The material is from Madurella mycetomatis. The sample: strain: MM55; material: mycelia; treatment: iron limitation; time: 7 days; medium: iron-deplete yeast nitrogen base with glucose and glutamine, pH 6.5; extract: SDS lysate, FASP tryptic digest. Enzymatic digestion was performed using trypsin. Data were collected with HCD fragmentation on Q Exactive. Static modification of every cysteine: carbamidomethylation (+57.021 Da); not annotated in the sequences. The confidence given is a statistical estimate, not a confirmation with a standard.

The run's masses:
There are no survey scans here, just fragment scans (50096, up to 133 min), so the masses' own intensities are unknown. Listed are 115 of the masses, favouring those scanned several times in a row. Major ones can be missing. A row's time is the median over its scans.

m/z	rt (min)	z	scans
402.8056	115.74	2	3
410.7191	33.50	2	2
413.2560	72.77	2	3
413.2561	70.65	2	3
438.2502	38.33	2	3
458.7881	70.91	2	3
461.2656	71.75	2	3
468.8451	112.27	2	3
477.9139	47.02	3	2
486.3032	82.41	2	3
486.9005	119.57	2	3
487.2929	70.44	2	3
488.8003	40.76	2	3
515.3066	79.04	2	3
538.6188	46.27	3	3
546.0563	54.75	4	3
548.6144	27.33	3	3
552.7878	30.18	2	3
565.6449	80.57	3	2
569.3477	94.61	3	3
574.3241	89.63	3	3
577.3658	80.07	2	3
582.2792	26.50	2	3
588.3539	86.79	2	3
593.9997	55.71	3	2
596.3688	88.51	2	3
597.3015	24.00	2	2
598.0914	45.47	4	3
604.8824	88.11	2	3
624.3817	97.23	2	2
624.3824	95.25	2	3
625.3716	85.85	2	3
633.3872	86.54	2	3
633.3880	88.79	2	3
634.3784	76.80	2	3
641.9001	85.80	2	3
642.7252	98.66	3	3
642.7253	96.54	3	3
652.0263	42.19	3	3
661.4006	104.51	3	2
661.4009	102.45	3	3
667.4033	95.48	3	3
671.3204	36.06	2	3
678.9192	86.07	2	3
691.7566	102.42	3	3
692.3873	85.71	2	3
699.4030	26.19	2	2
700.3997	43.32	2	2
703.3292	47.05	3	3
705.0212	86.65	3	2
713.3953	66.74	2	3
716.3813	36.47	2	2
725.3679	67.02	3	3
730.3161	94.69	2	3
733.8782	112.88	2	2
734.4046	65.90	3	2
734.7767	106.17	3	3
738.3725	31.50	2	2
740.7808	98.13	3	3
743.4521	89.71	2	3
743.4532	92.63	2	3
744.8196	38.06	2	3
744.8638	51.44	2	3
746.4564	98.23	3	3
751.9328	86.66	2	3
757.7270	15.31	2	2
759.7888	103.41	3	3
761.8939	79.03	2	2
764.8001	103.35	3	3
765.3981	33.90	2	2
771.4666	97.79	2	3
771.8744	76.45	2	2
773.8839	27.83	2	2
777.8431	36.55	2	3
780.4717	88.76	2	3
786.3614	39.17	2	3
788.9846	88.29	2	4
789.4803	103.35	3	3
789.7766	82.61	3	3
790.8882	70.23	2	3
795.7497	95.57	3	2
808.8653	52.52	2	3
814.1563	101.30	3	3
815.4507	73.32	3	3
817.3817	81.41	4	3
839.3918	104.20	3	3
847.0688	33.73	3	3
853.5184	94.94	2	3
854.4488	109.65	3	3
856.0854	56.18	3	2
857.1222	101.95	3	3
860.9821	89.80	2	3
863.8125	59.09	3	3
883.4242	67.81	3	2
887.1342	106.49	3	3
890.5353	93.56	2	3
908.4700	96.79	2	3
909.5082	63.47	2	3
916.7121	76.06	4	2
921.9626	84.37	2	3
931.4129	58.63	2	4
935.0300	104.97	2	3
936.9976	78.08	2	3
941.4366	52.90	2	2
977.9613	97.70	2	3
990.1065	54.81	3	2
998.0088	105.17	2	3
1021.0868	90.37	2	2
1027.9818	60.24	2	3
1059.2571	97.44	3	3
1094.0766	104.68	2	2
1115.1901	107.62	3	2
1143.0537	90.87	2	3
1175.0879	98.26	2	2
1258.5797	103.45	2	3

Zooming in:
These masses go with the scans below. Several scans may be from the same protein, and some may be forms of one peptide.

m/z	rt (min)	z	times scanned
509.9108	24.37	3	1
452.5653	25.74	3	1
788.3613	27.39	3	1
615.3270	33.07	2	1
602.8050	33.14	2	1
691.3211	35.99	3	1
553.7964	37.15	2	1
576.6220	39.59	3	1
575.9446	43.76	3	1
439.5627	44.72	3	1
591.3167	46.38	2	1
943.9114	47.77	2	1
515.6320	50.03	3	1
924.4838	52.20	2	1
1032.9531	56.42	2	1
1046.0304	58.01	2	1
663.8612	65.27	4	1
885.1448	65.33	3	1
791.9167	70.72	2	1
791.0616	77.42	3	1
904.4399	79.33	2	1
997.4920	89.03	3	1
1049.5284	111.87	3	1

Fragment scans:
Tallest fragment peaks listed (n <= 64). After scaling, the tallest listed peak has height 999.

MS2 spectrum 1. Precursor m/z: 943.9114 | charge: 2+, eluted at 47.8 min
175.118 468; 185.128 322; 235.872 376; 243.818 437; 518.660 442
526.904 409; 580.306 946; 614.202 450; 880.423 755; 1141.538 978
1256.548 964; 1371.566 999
Matched peaks:
| m/z | ion |
|---|---|
| 175.118 | y1 +R |
| 580.306 | y4 +IEY |
| 880.423 | y8 |
| 1141.538 | y11 +GGF |
| 1256.548 | y12 +D |
| 1371.566 | y13 +D |
Possible sequences:
  GSSNGLDDGGFGAGDIEYR (fairly high)
Source protein: Vacuolar protein sorting-associated protein 17 (MMYC01_203590, A0A175W9S7)

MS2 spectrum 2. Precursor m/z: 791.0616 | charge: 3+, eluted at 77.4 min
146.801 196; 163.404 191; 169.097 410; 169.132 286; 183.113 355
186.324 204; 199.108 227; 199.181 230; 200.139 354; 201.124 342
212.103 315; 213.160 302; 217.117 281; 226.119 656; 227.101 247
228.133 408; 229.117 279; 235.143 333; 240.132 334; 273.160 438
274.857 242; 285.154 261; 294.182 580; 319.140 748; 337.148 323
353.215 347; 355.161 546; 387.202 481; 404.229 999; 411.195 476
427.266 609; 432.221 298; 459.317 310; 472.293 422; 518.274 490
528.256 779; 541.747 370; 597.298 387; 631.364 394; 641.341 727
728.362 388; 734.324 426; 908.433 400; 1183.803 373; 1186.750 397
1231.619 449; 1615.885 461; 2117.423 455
Matched peaks: none made
Possible sequences: no peptide assigned

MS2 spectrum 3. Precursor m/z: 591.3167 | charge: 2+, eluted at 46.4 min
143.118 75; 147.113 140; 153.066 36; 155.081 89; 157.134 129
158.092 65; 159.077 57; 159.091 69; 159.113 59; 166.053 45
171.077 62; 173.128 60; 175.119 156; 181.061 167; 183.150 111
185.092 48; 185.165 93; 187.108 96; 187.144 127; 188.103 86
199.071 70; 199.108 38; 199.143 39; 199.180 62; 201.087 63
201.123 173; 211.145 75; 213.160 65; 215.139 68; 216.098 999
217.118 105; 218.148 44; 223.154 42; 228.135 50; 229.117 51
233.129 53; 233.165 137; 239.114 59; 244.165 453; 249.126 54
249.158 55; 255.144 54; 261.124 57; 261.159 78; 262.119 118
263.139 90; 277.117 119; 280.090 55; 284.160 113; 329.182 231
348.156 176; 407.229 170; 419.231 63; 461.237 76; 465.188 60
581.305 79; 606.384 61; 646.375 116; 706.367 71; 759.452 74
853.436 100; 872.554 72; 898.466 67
Matched peaks:
| m/z | ion |
|---|---|
| 147.113 | y1 +K |
| 244.165 | y2 +P |
| 407.229 | y3 +Y |
| 216.098 | b2 +SQ |
| 329.182 | b3 +L |
| 199.071 | b2-NH3 |
| 188.103 | a2 |
| 348.156 | internal-FEA |
| 461.237 | internal-LFEA |
Possible sequences:
  SQLFEAVYPK (medium)
Source protein: Genetic interactor of prohibitins 3, mitochondrial (MMYC01_201412, A0A175WC34), if the peptide is right

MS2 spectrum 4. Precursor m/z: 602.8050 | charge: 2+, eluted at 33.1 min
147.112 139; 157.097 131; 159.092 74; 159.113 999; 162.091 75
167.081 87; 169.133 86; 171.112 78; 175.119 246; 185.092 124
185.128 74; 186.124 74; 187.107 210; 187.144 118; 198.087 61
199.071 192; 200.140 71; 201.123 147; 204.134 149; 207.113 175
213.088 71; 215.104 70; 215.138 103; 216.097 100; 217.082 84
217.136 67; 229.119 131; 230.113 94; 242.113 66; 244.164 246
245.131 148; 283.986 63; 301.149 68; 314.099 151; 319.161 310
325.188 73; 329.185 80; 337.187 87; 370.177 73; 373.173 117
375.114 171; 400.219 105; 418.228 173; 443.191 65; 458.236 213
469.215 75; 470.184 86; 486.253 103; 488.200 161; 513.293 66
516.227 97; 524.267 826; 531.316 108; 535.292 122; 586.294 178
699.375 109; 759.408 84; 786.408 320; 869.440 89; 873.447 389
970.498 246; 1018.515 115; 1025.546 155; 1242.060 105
Matched peaks:
| m/z | ion |
|---|---|
| 175.119 | y1 +R |
| 458.236 | y4 +APD |
| 586.294 | y5 +Q |
| 699.375 | y6 +L |
| 786.408 | y7 +S |
| 873.447 | y8 +S |
| 970.498 | y9 +P |
| 370.177 | y3-NH3 |
| 207.113 | a2 |
| 329.185 | internal-SLQ |
| 400.219 | internal-SLQA |
Possible sequences:
  SFPSSLQAPDR (fairly high)
Source protein: SnoaL-like domain-containing protein (MMYC01_208562, A0A175VSZ1)

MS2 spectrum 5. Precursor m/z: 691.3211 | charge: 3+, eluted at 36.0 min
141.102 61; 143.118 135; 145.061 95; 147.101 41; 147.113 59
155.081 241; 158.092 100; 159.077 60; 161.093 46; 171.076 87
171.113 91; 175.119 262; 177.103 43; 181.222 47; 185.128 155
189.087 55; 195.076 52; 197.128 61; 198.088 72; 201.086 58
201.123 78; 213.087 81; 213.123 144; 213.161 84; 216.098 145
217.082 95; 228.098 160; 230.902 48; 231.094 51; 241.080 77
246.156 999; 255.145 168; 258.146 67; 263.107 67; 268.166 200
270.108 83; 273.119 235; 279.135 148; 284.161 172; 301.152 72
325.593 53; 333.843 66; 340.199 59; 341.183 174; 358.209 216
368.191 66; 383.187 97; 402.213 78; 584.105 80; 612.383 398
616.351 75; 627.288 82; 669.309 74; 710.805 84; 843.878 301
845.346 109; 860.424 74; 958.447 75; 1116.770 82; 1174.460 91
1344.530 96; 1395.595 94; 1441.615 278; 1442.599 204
Matched peaks:
| m/z | ion |
|---|---|
| 175.119 | y1 +R |
| 246.156 | y2 +A |
| 616.351 | y5 +RVD |
| 860.424 | y7 +ED |
| 843.878 | y15 2+ |
| 145.061 | b2 +SG |
| 216.098 | b3 +A |
| 273.119 | b4 +G |
| 158.092 | y1-NH3 |
| 198.088 | b3-H2O |
| 368.191 | b5-H2O |
| 268.166 | internal-GLP |
Possible sequences:
  SGAGLPGLAEEDDEDRVDAR (fairly high)
Source protein: Vacuolar protein sorting-associated protein 17 (MMYC01_203590, A0A175W9S7)

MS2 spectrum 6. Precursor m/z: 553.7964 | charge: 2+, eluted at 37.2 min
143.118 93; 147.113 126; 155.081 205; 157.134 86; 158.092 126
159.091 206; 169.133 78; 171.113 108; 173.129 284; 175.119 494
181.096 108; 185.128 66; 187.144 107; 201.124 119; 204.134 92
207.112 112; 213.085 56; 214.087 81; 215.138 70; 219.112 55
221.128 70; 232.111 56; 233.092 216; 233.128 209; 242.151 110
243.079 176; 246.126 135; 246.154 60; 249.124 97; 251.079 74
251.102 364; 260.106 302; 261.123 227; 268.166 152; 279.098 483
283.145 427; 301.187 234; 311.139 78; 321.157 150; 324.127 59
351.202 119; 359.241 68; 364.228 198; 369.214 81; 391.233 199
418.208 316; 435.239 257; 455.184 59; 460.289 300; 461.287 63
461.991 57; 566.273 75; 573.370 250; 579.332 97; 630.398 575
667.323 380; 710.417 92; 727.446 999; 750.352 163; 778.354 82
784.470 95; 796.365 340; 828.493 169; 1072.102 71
Matched peaks: none made
Possible sequences: no peptide assigned

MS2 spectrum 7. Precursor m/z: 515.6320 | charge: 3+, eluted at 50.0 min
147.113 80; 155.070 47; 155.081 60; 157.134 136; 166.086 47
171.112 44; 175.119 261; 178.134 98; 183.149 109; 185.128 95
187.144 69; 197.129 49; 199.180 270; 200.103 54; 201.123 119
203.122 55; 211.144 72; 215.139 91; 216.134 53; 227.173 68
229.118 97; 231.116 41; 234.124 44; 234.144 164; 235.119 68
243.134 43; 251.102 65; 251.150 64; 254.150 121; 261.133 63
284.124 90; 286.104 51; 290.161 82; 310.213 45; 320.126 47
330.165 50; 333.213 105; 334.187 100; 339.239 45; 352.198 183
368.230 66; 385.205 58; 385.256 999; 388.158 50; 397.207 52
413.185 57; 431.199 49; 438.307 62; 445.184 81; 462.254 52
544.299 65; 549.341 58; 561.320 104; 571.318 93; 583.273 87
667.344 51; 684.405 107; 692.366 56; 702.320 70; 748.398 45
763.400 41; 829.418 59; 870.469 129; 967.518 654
Matched peaks:
| m/z | ion |
|---|---|
| 175.119 | y1 +R |
| 385.256 | y3 +PI |
| 571.318 | y5 +AD |
| 684.405 | y6 +L |
| 870.469 | y8 +GE |
| 967.518 | y9 +P |
| 227.173 | b2 +LL |
| 368.230 | y3-NH3 |
| 334.187 | y6-NH3 2+ |
| 310.213 | b3-H2O |
| 199.180 | a2 |
| 155.081 | internal-PG |
| 157.134 | internal-LA-CO |
| 183.149 | internal-PI-CO |
| 185.128 | internal-LA |
| 187.144 | internal-LT-CO |
| 197.129 | internal-LT-H2O |
| 211.144 | internal-PI |
| 215.139 | internal-LT |
| 235.119 | internal-HP |
| 243.134 | internal-EL |
| 251.150 | internal-LH |
| 284.124 | internal-PGE |
| 352.198 | internal-TLH |
| 397.207 | internal-PGEL |
| 583.273 | internal-PGELAD |
Possible sequences:
  LLTLHPGELADPIR (high)
Source protein: Heterokaryon incompatibility protein 6, OR allele (MMYC01_208111, A0A175VW75)

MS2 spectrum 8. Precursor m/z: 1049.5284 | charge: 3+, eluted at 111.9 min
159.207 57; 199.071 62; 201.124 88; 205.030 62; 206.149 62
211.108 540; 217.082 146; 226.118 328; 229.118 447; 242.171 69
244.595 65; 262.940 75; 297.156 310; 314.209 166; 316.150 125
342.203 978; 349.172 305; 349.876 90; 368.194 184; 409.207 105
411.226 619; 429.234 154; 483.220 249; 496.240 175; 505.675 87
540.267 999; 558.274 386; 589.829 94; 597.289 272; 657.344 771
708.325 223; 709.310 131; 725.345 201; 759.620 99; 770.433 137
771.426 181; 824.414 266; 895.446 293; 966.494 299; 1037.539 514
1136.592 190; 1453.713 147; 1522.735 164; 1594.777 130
Matched peaks:
| m/z | ion |
|---|---|
| 349.172 | y3 +SDK |
| 496.240 | y4 +F |
| 597.289 | y5 +T |
| 725.345 | y6 +Q |
| 824.414 | y7 +V |
| 895.446 | y8 +A |
| 966.494 | y9 +A |
| 1136.592 | y11 +VA |
| 1522.735 | y15 |
| 229.118 | b2 +[+42.0106]-SV |
| 342.203 | b3 +L |
| 429.234 | b4 +S |
| 558.274 | b5 +E |
| 657.344 | b6 +V |
| 770.433 | b7 +L |
| 708.325 | y6-NH3 |
| 211.108 | b2-H2O |
| 411.226 | b4-H2O |
| 540.267 | b5-H2O |
| 201.124 | a2 |
| 314.209 | a3 |
| 199.071 | internal-SE-H2O |
| 217.082 | internal-SE |
| 226.118 | internal-PQ |
| 297.156 | internal-PQA |
| 316.150 | internal-SEV |
| 368.194 | internal-PQAA |
| 483.220 | internal-PQAAD |
Possible sequences:
  [+42.0106]-SVLSEVLETLTNPQAADEAVAAAVQTFSDK (high)
Source protein: Uncharacterized protein (MMYC01_210222, A0A175VNZ3)

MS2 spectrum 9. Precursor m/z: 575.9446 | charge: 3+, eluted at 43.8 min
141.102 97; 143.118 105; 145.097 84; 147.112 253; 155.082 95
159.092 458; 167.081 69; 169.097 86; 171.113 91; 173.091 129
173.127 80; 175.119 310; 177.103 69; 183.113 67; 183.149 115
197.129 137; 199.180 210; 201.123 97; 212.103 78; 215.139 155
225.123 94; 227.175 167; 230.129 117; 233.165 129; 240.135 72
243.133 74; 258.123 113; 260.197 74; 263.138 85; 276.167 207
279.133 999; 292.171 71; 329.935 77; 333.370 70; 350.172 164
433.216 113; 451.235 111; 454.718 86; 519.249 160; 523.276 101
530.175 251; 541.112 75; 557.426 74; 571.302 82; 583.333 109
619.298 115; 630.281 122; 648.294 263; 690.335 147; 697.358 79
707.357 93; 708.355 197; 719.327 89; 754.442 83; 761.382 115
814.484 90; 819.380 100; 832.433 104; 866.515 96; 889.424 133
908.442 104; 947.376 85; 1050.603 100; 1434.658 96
Matched peaks:
| m/z | ion |
|---|---|
| 175.119 | y1 +R |
| 276.167 | y2 +T |
| 519.249 | y4 +NE |
| 648.294 | y5 +E |
| 761.382 | y6 +I |
| 451.235 | b4 |
| 708.355 | b6 +WA |
| 630.281 | y5-H2O |
| 433.216 | b4-H2O |
| 619.298 | b5-H2O |
| 690.335 | b6-H2O |
| 819.380 | b7-NH3 |
| 173.091 | a2 |
| 159.092 | imm W |
Possible sequences:
  EALHWAQEIENETR (high)
Source protein: Pentatricopeptide repeat-containing protein 5, mitochondrial (MMYC01_210388, A0A175VR68)

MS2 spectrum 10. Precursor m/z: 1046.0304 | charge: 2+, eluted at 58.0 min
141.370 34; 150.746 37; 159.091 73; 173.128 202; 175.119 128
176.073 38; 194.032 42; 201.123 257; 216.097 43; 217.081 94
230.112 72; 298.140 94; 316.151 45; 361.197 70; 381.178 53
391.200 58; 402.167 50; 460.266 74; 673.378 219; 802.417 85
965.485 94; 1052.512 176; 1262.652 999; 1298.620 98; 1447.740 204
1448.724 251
Matched peaks:
| m/z | ion |
|---|---|
| 175.119 | y1 +R |
| 361.197 | y2 +W |
| 460.266 | y3 +V |
| 673.378 | y6 +GGV |
| 802.417 | y7 +E |
| 965.485 | y8 +Y |
| 1052.512 | y9 +S |
| 1262.652 | y11 +PL |
| 1447.740 | y13 +GQ |
| 201.123 | b2 +TV |
| 173.128 | a2 |
| 217.081 | internal-DT |
| 230.112 | internal-TQ |
| 298.140 | internal-VDT-H2O |
| 316.151 | internal-VDT |
| 159.091 | imm W |
Possible sequences:
  TVVDTQGQPLSYEGGVVWR (high)
Source protein: Uncharacterized protein (MMYC01_210222, A0A175VNZ3)

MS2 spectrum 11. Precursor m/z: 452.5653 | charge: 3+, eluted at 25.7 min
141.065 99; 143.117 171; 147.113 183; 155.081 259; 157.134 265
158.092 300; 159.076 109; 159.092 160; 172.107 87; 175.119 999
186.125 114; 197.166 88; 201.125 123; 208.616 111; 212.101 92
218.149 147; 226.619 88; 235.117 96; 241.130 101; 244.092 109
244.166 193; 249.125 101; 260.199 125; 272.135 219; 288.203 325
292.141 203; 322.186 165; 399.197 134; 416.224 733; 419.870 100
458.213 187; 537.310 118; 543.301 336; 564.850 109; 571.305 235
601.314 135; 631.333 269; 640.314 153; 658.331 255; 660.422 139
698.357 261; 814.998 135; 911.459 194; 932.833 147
Matched peaks:
| m/z | ion |
|---|---|
| 175.119 | y1 +R |
| 416.224 | y4 +PGS |
| 208.616 | y4 2+ |
| 698.357 | y7 +PGQ |
| 272.135 | b2 +RD |
| 458.213 | b3 +W |
| 658.331 | b5 +LS |
| 158.092 | y1-NH3 |
| 399.197 | y4-NH3 |
| 640.314 | b5-H2O |
| 155.081 | internal-PG |
| 201.125 | internal-LS |
| 159.092 | imm W |
Possible sequences:
  RDWLSPGQPGSR (high)
Source protein: Nicotinamide riboside kinase (MMYC01_202104, A0A175WAY2)

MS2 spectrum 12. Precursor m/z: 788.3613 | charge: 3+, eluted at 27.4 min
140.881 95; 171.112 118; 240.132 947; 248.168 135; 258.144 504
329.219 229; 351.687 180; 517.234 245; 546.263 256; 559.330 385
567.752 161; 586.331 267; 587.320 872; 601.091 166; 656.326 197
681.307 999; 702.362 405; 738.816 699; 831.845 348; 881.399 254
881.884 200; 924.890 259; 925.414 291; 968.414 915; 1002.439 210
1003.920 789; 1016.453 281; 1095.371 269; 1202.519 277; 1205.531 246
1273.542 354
Matched peaks:
| m/z | ion |
|---|---|
| 546.263 | y5 |
| 702.362 | y6 +R |
| 351.687 | y6 2+ |
| 517.234 | y9 2+ +SED |
| 681.307 | y13 2+ |
| 738.816 | y14 2+ +D |
| 831.845 | y16 2+ +AD |
| 881.399 | y17 2+ +V |
| 924.890 | y18 2+ +S |
| 968.414 | y19 2+ +S |
| 1003.920 | y20 2+ +A |
| 258.144 | b3 +GSL |
| 1016.453 | y9-NH3 |
| 1202.519 | y11-NH3 |
| 1273.542 | y12-NH3 |
| 240.132 | b3-H2O |
| 171.112 | internal-VA |
Possible sequences:
  GSLVASSVADDAAGESEDREQGGR (fairly high)
Source protein: Vacuolar protein sorting-associated protein 17 (MMYC01_203590, A0A175W9S7)

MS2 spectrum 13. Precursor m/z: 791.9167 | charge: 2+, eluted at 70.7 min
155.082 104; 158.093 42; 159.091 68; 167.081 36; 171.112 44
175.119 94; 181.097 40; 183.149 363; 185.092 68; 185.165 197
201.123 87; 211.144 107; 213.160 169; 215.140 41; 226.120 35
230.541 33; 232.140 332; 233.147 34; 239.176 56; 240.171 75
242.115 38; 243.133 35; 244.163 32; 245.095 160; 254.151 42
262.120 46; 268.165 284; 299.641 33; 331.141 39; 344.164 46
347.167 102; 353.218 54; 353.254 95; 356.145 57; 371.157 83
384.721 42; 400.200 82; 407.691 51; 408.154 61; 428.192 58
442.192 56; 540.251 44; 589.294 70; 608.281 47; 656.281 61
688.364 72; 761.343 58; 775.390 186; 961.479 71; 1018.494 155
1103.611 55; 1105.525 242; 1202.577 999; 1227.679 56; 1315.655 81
Matched peaks:
| m/z | ion |
|---|---|
| 175.119 | y1 +R |
| 232.140 | y2 +G |
| 347.167 | y3 +D |
| 589.294 | y5 +LE |
| 688.364 | y6 +V |
| 775.390 | y7 +S |
| 961.479 | y8 +W |
| 1018.494 | y9 +G |
| 1105.525 | y10 +S |
| 1202.577 | y11 +P |
| 1315.655 | y12 +L |
| 171.112 | b2 +LG |
| 268.165 | b3 +P |
| 158.093 | y1-NH3 |
| 240.171 | a3 |
| 155.082 | internal-GP |
| 167.081 | internal-PS-H2O |
| 183.149 | internal-PL-CO |
| 185.092 | internal-PS |
| 185.165 | internal-VL-CO |
| 211.144 | internal-PL |
| 213.160 | internal-VL |
| 215.140 | internal-LE-CO |
| 242.115 | internal-PSG |
| 243.133 | internal-LE |
| 331.141 | internal-SGW |
| 428.192 | internal-PSGW |
| 159.091 | imm W |
Possible sequences:
  LGPLPSGWSVLEDGR (high)
Source protein: Heterokaryon incompatibility protein 6, OR allele (MMYC01_208111, A0A175VW75)

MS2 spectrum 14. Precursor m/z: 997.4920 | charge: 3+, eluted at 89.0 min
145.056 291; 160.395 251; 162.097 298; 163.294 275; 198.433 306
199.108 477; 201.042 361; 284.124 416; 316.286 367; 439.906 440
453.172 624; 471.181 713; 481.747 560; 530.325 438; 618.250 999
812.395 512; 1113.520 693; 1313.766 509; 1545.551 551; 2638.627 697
Matched peaks: none made
Possible sequences: no confident match

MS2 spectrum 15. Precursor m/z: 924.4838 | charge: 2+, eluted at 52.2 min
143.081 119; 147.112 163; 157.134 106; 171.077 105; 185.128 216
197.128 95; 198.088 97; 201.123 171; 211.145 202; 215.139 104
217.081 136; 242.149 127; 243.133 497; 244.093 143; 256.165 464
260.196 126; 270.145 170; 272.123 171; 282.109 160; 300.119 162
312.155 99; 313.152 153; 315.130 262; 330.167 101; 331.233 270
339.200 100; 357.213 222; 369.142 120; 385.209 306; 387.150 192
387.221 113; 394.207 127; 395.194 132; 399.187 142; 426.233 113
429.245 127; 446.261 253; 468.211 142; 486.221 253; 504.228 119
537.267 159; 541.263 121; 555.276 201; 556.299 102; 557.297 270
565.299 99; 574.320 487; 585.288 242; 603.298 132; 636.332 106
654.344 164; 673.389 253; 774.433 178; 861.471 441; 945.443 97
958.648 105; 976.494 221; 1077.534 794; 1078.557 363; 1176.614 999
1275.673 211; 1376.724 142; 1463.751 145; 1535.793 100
Matched peaks:
| m/z | ion |
|---|---|
| 147.112 | y1 +K |
| 260.196 | y2 +L |
| 331.233 | y3 +A |
| 446.261 | y4 +D |
| 574.320 | y5 +Q |
| 673.389 | y6 +V |
| 774.433 | y7 +T |
| 861.471 | y8 +S |
| 976.494 | y9 +D |
| 1077.534 | y10 +T |
| 1176.614 | y11 +V |
| 1275.673 | y12 +V |
| 1376.724 | y13 +T |
| 1463.751 | y14 +S |
| 143.081 | b2 +AA |
| 256.165 | b3 +L |
| 385.209 | b4 +E |
| 557.297 | y5-NH3 |
| 555.276 | b6-H2O |
| 654.344 | b7-H2O |
| 357.213 | a4 |
| 157.134 | internal-AL-CO |
| 185.128 | internal-AL |
| 201.123 | internal-TV |
| 215.139 | internal-LE-CO |
| 217.081 | internal-ES |
| 243.133 | internal-LE |
| 244.093 | internal-QD |
| 312.155 | internal-LES-H2O |
| 315.130 | internal-QDA |
| 330.167 | internal-LES |
| 387.221 | internal-STVV |
Possible sequences:
  AALESTVVTDSTVQDALK (high)
Source protein: Uncharacterized protein (MMYC01_210222, A0A175VNZ3)

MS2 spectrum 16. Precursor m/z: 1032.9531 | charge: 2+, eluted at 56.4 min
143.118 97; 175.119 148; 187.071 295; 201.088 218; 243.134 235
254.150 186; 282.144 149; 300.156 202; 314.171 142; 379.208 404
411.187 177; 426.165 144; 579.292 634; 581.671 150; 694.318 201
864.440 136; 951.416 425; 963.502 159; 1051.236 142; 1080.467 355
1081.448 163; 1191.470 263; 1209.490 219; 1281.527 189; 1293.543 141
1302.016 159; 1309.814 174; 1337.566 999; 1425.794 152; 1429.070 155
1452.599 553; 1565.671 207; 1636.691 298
Matched peaks:
| m/z | ion |
|---|---|
| 175.119 | y1 +R |
| 379.208 | y3 +FG |
| 579.292 | y5 +AE |
| 694.318 | y6 +D |
| 951.416 | y9 +GAE |
| 1080.467 | y10 +E |
| 1209.490 | y11 +E |
| 1337.566 | y13 +GA |
| 1452.599 | y14 +D |
| 1565.671 | y15 +L |
| 1636.691 | y16 +A |
| 187.071 | b2 +EG |
| 300.156 | b3 +I |
| 282.144 | b3-H2O |
| 411.187 | b4-H2O |
| 201.088 | internal-EA |
| 243.134 | internal-IE |
| 314.171 | internal-IEA |
Possible sequences:
  EGIEALDGAEEGAEDAEFGR (high)
Source protein: Nicotinamide riboside kinase (MMYC01_202104, A0A175WAY2)

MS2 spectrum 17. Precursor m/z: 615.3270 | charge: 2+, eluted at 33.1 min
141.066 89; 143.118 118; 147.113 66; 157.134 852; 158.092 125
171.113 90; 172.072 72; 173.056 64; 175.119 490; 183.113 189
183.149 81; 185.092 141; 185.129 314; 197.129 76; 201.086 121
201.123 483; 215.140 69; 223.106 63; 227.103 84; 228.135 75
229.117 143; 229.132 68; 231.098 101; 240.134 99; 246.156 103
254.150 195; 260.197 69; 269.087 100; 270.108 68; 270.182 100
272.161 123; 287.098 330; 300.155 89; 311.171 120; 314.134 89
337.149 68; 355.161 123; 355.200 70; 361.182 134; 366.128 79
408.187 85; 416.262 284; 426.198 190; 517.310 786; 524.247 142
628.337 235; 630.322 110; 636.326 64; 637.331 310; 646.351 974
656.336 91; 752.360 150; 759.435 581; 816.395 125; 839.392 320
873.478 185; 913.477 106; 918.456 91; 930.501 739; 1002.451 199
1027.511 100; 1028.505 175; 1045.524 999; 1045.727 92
Matched peaks:
| m/z | ion |
|---|---|
| 175.119 | y1 +R |
| 246.156 | y2 +A |
| 416.262 | y4 +GI |
| 517.310 | y5 +T |
| 646.351 | y6 +E |
| 759.435 | y7 +I |
| 873.478 | y8 +N |
| 930.501 | y9 +G |
| 1045.524 | y10 +D |
| 185.129 | b2 +AL |
| 300.155 | b3 +D |
| 158.092 | y1-NH3 |
| 229.132 | y2-NH3 |
| 628.337 | y6-H2O |
| 913.477 | y9-NH3 |
| 1027.511 | y10-H2O |
| 1028.505 | y10-NH3 |
| 157.134 | a2 |
| 272.161 | a3 |
| 143.118 | internal-GI-CO |
| 171.113 | internal-GI |
| 172.072 | internal-GN |
| 173.056 | internal-DG |
| 228.135 | internal-NI |
| 231.098 | internal-ET |
| 287.098 | internal-DGN |
Possible sequences:
  ALDGNIETGIAR (high)
Source protein: NAD dependent epimerase/dehydratase (MMYC01_210004, A0A175VSS3)
Looks chimeric with: EVYSDLYGER (2+, m/z 615.79): b2 229.117, y3 361.182, y4 524.247, y5 637.331, y6 752.360, y7 839.392, y8 1002.451

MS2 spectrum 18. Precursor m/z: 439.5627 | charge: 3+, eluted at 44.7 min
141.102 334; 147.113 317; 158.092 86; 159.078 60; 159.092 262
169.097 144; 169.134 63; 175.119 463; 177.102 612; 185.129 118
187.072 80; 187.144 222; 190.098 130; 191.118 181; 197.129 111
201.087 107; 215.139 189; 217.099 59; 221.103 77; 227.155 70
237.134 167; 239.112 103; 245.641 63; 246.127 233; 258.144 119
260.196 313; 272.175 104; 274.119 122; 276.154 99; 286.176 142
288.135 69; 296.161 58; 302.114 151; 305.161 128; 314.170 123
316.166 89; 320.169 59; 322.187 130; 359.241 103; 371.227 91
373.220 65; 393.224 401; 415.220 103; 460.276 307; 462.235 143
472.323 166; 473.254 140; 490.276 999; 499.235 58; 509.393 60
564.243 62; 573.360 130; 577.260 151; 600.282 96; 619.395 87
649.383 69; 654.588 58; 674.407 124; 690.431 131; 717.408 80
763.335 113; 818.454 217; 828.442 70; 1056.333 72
Matched peaks:
| m/z | ion |
|---|---|
| 175.119 | y1 +R |
| 322.187 | y2 +F |
| 393.224 | y3 +A |
| 490.276 | y4 +P |
| 245.641 | y4 2+ |
| 717.408 | y6 +NL |
| 818.454 | y7 +T |
| 499.235 | b4 |
| 600.282 | b5 +T |
| 158.092 | y1-NH3 |
| 305.161 | y2-NH3 |
| 473.254 | y4-NH3 |
| 316.166 | internal-PAF |
Possible sequences:
  FDVHTNLPAFR (high)
Source protein: Vacuolar protein sorting-associated protein 17 (MMYC01_203590, A0A175W9S7)

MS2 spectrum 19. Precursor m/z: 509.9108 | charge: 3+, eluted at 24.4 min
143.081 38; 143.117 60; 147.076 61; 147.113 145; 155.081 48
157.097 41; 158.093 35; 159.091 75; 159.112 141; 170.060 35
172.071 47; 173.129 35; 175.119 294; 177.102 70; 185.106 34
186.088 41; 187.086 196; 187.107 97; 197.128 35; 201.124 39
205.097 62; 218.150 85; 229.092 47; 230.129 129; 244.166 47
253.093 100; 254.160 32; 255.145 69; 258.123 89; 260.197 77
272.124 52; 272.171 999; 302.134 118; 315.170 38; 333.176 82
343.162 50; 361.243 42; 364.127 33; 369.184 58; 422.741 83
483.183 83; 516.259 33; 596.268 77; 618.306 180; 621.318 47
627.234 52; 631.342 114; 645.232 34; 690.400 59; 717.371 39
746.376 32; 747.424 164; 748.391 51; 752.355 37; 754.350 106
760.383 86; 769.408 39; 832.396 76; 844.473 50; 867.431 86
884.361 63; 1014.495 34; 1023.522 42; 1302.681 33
Matched peaks:
| m/z | ion |
|---|---|
| 175.119 | y1 +R |
| 272.171 | y2 +P |
| 754.350 | y6 |
| 867.431 | y7 +I |
| 1023.522 | y9 +GV |
| 205.097 | b2 +FG |
| 158.093 | y1-NH3 |
| 254.160 | y2-H2O |
| 255.145 | y2-NH3 |
| 369.184 | y3-H2O |
| 187.086 | b2-H2O |
| 177.102 | a2 |
| 483.183 | internal-TEHD |
Possible sequences:
  FGDGQGVITEHDPR (fairly high)
Source protein: Heterokaryon incompatibility protein 6, OR allele (MMYC01_208111, A0A175VW75)

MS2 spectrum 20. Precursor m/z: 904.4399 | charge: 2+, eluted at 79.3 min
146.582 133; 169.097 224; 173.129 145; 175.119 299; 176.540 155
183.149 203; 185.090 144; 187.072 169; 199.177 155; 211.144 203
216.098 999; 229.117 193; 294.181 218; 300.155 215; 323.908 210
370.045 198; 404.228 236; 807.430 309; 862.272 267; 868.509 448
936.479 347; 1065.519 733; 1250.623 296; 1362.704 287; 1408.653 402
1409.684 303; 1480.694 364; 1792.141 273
Matched peaks:
| m/z | ion |
|---|---|
| 175.119 | y1 +R |
| 807.430 | y7 |
| 936.479 | y8 +E |
| 1065.519 | y9 +E |
| 1408.653 | y12 +DEV |
| 216.098 | b2 +SQ |
| 300.155 | internal-LAD |
Possible sequences:
  SQLADEVEEGVEFISR (fairly high)
Source protein: Pentatricopeptide repeat-containing protein 5, mitochondrial (MMYC01_210388, A0A175VR68)

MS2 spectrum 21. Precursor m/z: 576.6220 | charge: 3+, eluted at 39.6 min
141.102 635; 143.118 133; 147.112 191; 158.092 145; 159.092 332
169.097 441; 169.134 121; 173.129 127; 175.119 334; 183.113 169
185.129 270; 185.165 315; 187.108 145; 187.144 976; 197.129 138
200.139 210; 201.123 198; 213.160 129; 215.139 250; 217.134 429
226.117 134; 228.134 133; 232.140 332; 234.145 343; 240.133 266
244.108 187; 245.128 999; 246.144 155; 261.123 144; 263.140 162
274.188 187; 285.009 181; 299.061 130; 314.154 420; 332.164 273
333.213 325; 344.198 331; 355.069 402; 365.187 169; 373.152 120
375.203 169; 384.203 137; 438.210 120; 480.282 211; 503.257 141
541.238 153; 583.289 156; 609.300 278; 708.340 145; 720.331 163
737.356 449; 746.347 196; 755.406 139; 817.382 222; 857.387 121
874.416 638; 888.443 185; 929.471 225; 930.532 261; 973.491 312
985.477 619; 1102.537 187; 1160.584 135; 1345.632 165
Matched peaks:
| m/z | ion |
|---|---|
| 175.119 | y1 +R |
| 232.140 | y2 +G |
| 609.300 | y5 +TFE |
| 737.356 | y6 +Q |
| 874.416 | y7 +H |
| 973.491 | y8 +V |
| 1102.537 | y9 +E |
| 1345.632 | y11 +GW |
| 215.139 | b2 +TL |
| 158.092 | y1-NH3 |
| 720.331 | y6-NH3 |
| 857.387 | y7-NH3 |
| 197.129 | b2-H2O |
| 187.144 | a2 |
| 226.117 | internal-PAG |
| 373.152 | internal-GWE |
| 541.238 | internal-PAGWE |
| 159.092 | imm W |
Possible sequences:
  TLPAGWEVHQTFEGR (high)
Source protein: Heterokaryon incompatibility protein 6, OR allele (MMYC01_208111, A0A175VW75)

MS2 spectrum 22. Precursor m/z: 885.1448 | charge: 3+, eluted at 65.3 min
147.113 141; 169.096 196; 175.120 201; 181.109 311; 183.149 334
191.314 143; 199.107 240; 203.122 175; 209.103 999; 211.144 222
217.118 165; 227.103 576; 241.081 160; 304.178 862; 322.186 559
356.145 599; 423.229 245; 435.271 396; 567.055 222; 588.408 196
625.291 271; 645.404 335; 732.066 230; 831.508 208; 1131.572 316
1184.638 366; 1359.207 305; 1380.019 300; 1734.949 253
Matched peaks:
| m/z | ion |
|---|---|
| 147.113 | y1 +K |
| 1184.638 | y10 |
| 209.103 | b2 +HA |
| 322.186 | b3 +L |
| 435.271 | b4 +L |
| 645.404 | b6 +PI |
| 304.178 | b3-H2O |
| 181.109 | a2 |
| 183.149 | internal-LP-CO |
| 199.107 | internal-PE-CO |
| 211.144 | internal-LP |
| 227.103 | internal-PE |
| 356.145 | internal-PEE |
Possible sequences:
  HALLPIPEEPLEEPKVDLEDLQK selected as M+1 (fairly high)
Source protein: Heterokaryon incompatibility protein 6, OR allele (MMYC01_208111, A0A175VW75)

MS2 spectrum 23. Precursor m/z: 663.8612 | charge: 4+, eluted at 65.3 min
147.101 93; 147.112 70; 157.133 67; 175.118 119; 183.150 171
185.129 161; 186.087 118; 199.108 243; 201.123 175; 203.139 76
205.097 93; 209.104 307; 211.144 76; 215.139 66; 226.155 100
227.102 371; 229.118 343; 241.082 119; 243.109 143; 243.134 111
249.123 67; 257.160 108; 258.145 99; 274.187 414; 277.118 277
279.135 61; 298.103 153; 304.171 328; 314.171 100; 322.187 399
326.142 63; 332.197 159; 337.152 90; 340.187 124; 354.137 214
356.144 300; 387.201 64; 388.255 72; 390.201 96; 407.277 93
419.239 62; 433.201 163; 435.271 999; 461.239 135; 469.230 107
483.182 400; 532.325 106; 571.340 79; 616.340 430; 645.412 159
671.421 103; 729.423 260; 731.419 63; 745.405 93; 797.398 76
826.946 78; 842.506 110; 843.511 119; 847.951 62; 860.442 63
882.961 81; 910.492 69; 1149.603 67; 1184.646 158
Matched peaks:
| m/z | ion |
|---|---|
| 147.112 | y1 +K |
| 388.255 | y3 +LQ |
| 745.405 | y6 +LED |
| 860.442 | y7 +D |
| 1184.646 | y10 +PKV |
| 826.946 | y14 2+ |
| 209.104 | b2 +HA |
| 322.187 | b3 +L |
| 435.271 | b4 +L |
| 532.325 | b5 +P |
| 645.412 | b6 +I |
| 257.160 | y2-H2O |
| 258.145 | y2-NH3 |
| 882.961 | y15-NH3 2+ |
| 407.277 | a4 |
| 340.187 | internal-IPE |
| 356.144 | internal-PEE |
| 469.230 | internal-IPEE |
Possible sequences:
  HALLPIPEEPLEEPKVDLEDLQK (high)
Source protein: Heterokaryon incompatibility protein 6, OR allele (MMYC01_208111, A0A175VW75)

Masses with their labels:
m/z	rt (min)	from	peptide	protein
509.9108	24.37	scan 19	FGDGQGVITEHDPR	Heterokaryon incompatibility protein 6, OR allele (A0A175VW75)
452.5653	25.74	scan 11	RDWLSPGQPGSR	Nicotinamide riboside kinase (A0A175WAY2)
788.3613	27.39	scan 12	GSLVASSVADDAAGESEDREQGGR	Vacuolar protein sorting-associated protein 17 (A0A175W9S7)
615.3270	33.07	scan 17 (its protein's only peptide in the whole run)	ALDGNIETGIAR	NAD dependent epimerase/dehydratase (A0A175VSS3) (rests on one peptide)
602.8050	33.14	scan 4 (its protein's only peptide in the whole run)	SFPSSLQAPDR	SnoaL-like domain-containing protein (A0A175VSZ1) (rests on one peptide)
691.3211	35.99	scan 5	SGAGLPGLAEEDDEDRVDAR	Vacuolar protein sorting-associated protein 17 (A0A175W9S7)
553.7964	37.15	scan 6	no label	-
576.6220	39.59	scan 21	TLPAGWEVHQTFEGR	Heterokaryon incompatibility protein 6, OR allele (A0A175VW75)
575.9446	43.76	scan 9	EALHWAQEIENETR	Pentatricopeptide repeat-containing protein 5, mitochondrial (A0A175VR68)
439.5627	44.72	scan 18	FDVHTNLPAFR	Vacuolar protein sorting-associated protein 17 (A0A175W9S7)
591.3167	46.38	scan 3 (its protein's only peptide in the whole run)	SQLFEAVYPK (uncertain)	Genetic interactor of prohibitins 3, mitochondrial (A0A175WC34), if the peptide is right (rests on one peptide)
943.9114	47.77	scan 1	GSSNGLDDGGFGAGDIEYR	Vacuolar protein sorting-associated protein 17 (A0A175W9S7)
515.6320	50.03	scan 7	LLTLHPGELADPIR	Heterokaryon incompatibility protein 6, OR allele (A0A175VW75)
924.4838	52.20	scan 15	AALESTVVTDSTVQDALK	Uncharacterized protein (A0A175VNZ3)
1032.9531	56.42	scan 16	EGIEALDGAEEGAEDAEFGR	Nicotinamide riboside kinase (A0A175WAY2)
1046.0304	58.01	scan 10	TVVDTQGQPLSYEGGVVWR	Uncharacterized protein (A0A175VNZ3)
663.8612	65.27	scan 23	HALLPIPEEPLEEPKVDLEDLQK	Heterokaryon incompatibility protein 6, OR allele (A0A175VW75)
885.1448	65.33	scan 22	HALLPIPEEPLEEPKVDLEDLQK selected as M+1	Heterokaryon incompatibility protein 6, OR allele (A0A175VW75)
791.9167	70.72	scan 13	LGPLPSGWSVLEDGR	Heterokaryon incompatibility protein 6, OR allele (A0A175VW75)
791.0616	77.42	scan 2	no label	-
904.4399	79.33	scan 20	SQLADEVEEGVEFISR	Pentatricopeptide repeat-containing protein 5, mitochondrial (A0A175VR68)
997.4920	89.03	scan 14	no label	-
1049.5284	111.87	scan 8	[+42.0106]-SVLSEVLETLTNPQAADEAVAAAVQTFSDK	Uncharacterized protein (A0A175VNZ3)

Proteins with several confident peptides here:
- Scans 1, 5, 12 and 18: 4 peptides of Vacuolar protein sorting-associated protein 17 (MMYC01_203590, A0A175W9S7). These scans cover residues 50-68, 159-169, 546-569 and 578-597 of its 608 residues.
- Scans 7, 13, 19, 21, 22 and 23: 5 peptides of Heterokaryon incompatibility protein 6, OR allele (MMYC01_208111, A0A175VW75). These scans cover residues 19-32, 37-74 and 671-699 of its 718 residues.
- Scans 8, 10 and 15: 3 peptides of Uncharacterized protein (MMYC01_210222, A0A175VNZ3). These scans cover residues 2-31, 77-95 and 226-243 of its 249 residues.
- Scans 9 and 20: 2 peptides of Pentatricopeptide repeat-containing protein 5, mitochondrial (MMYC01_210388, A0A175VR68). These scans cover residues 526-539 and 649-664 of its 1177 residues.
- Scans 11 and 16: 2 peptides of Nicotinamide riboside kinase (MMYC01_202104, A0A175WAY2). These scans cover residues 203-214 and 336-355 of its 379 residues.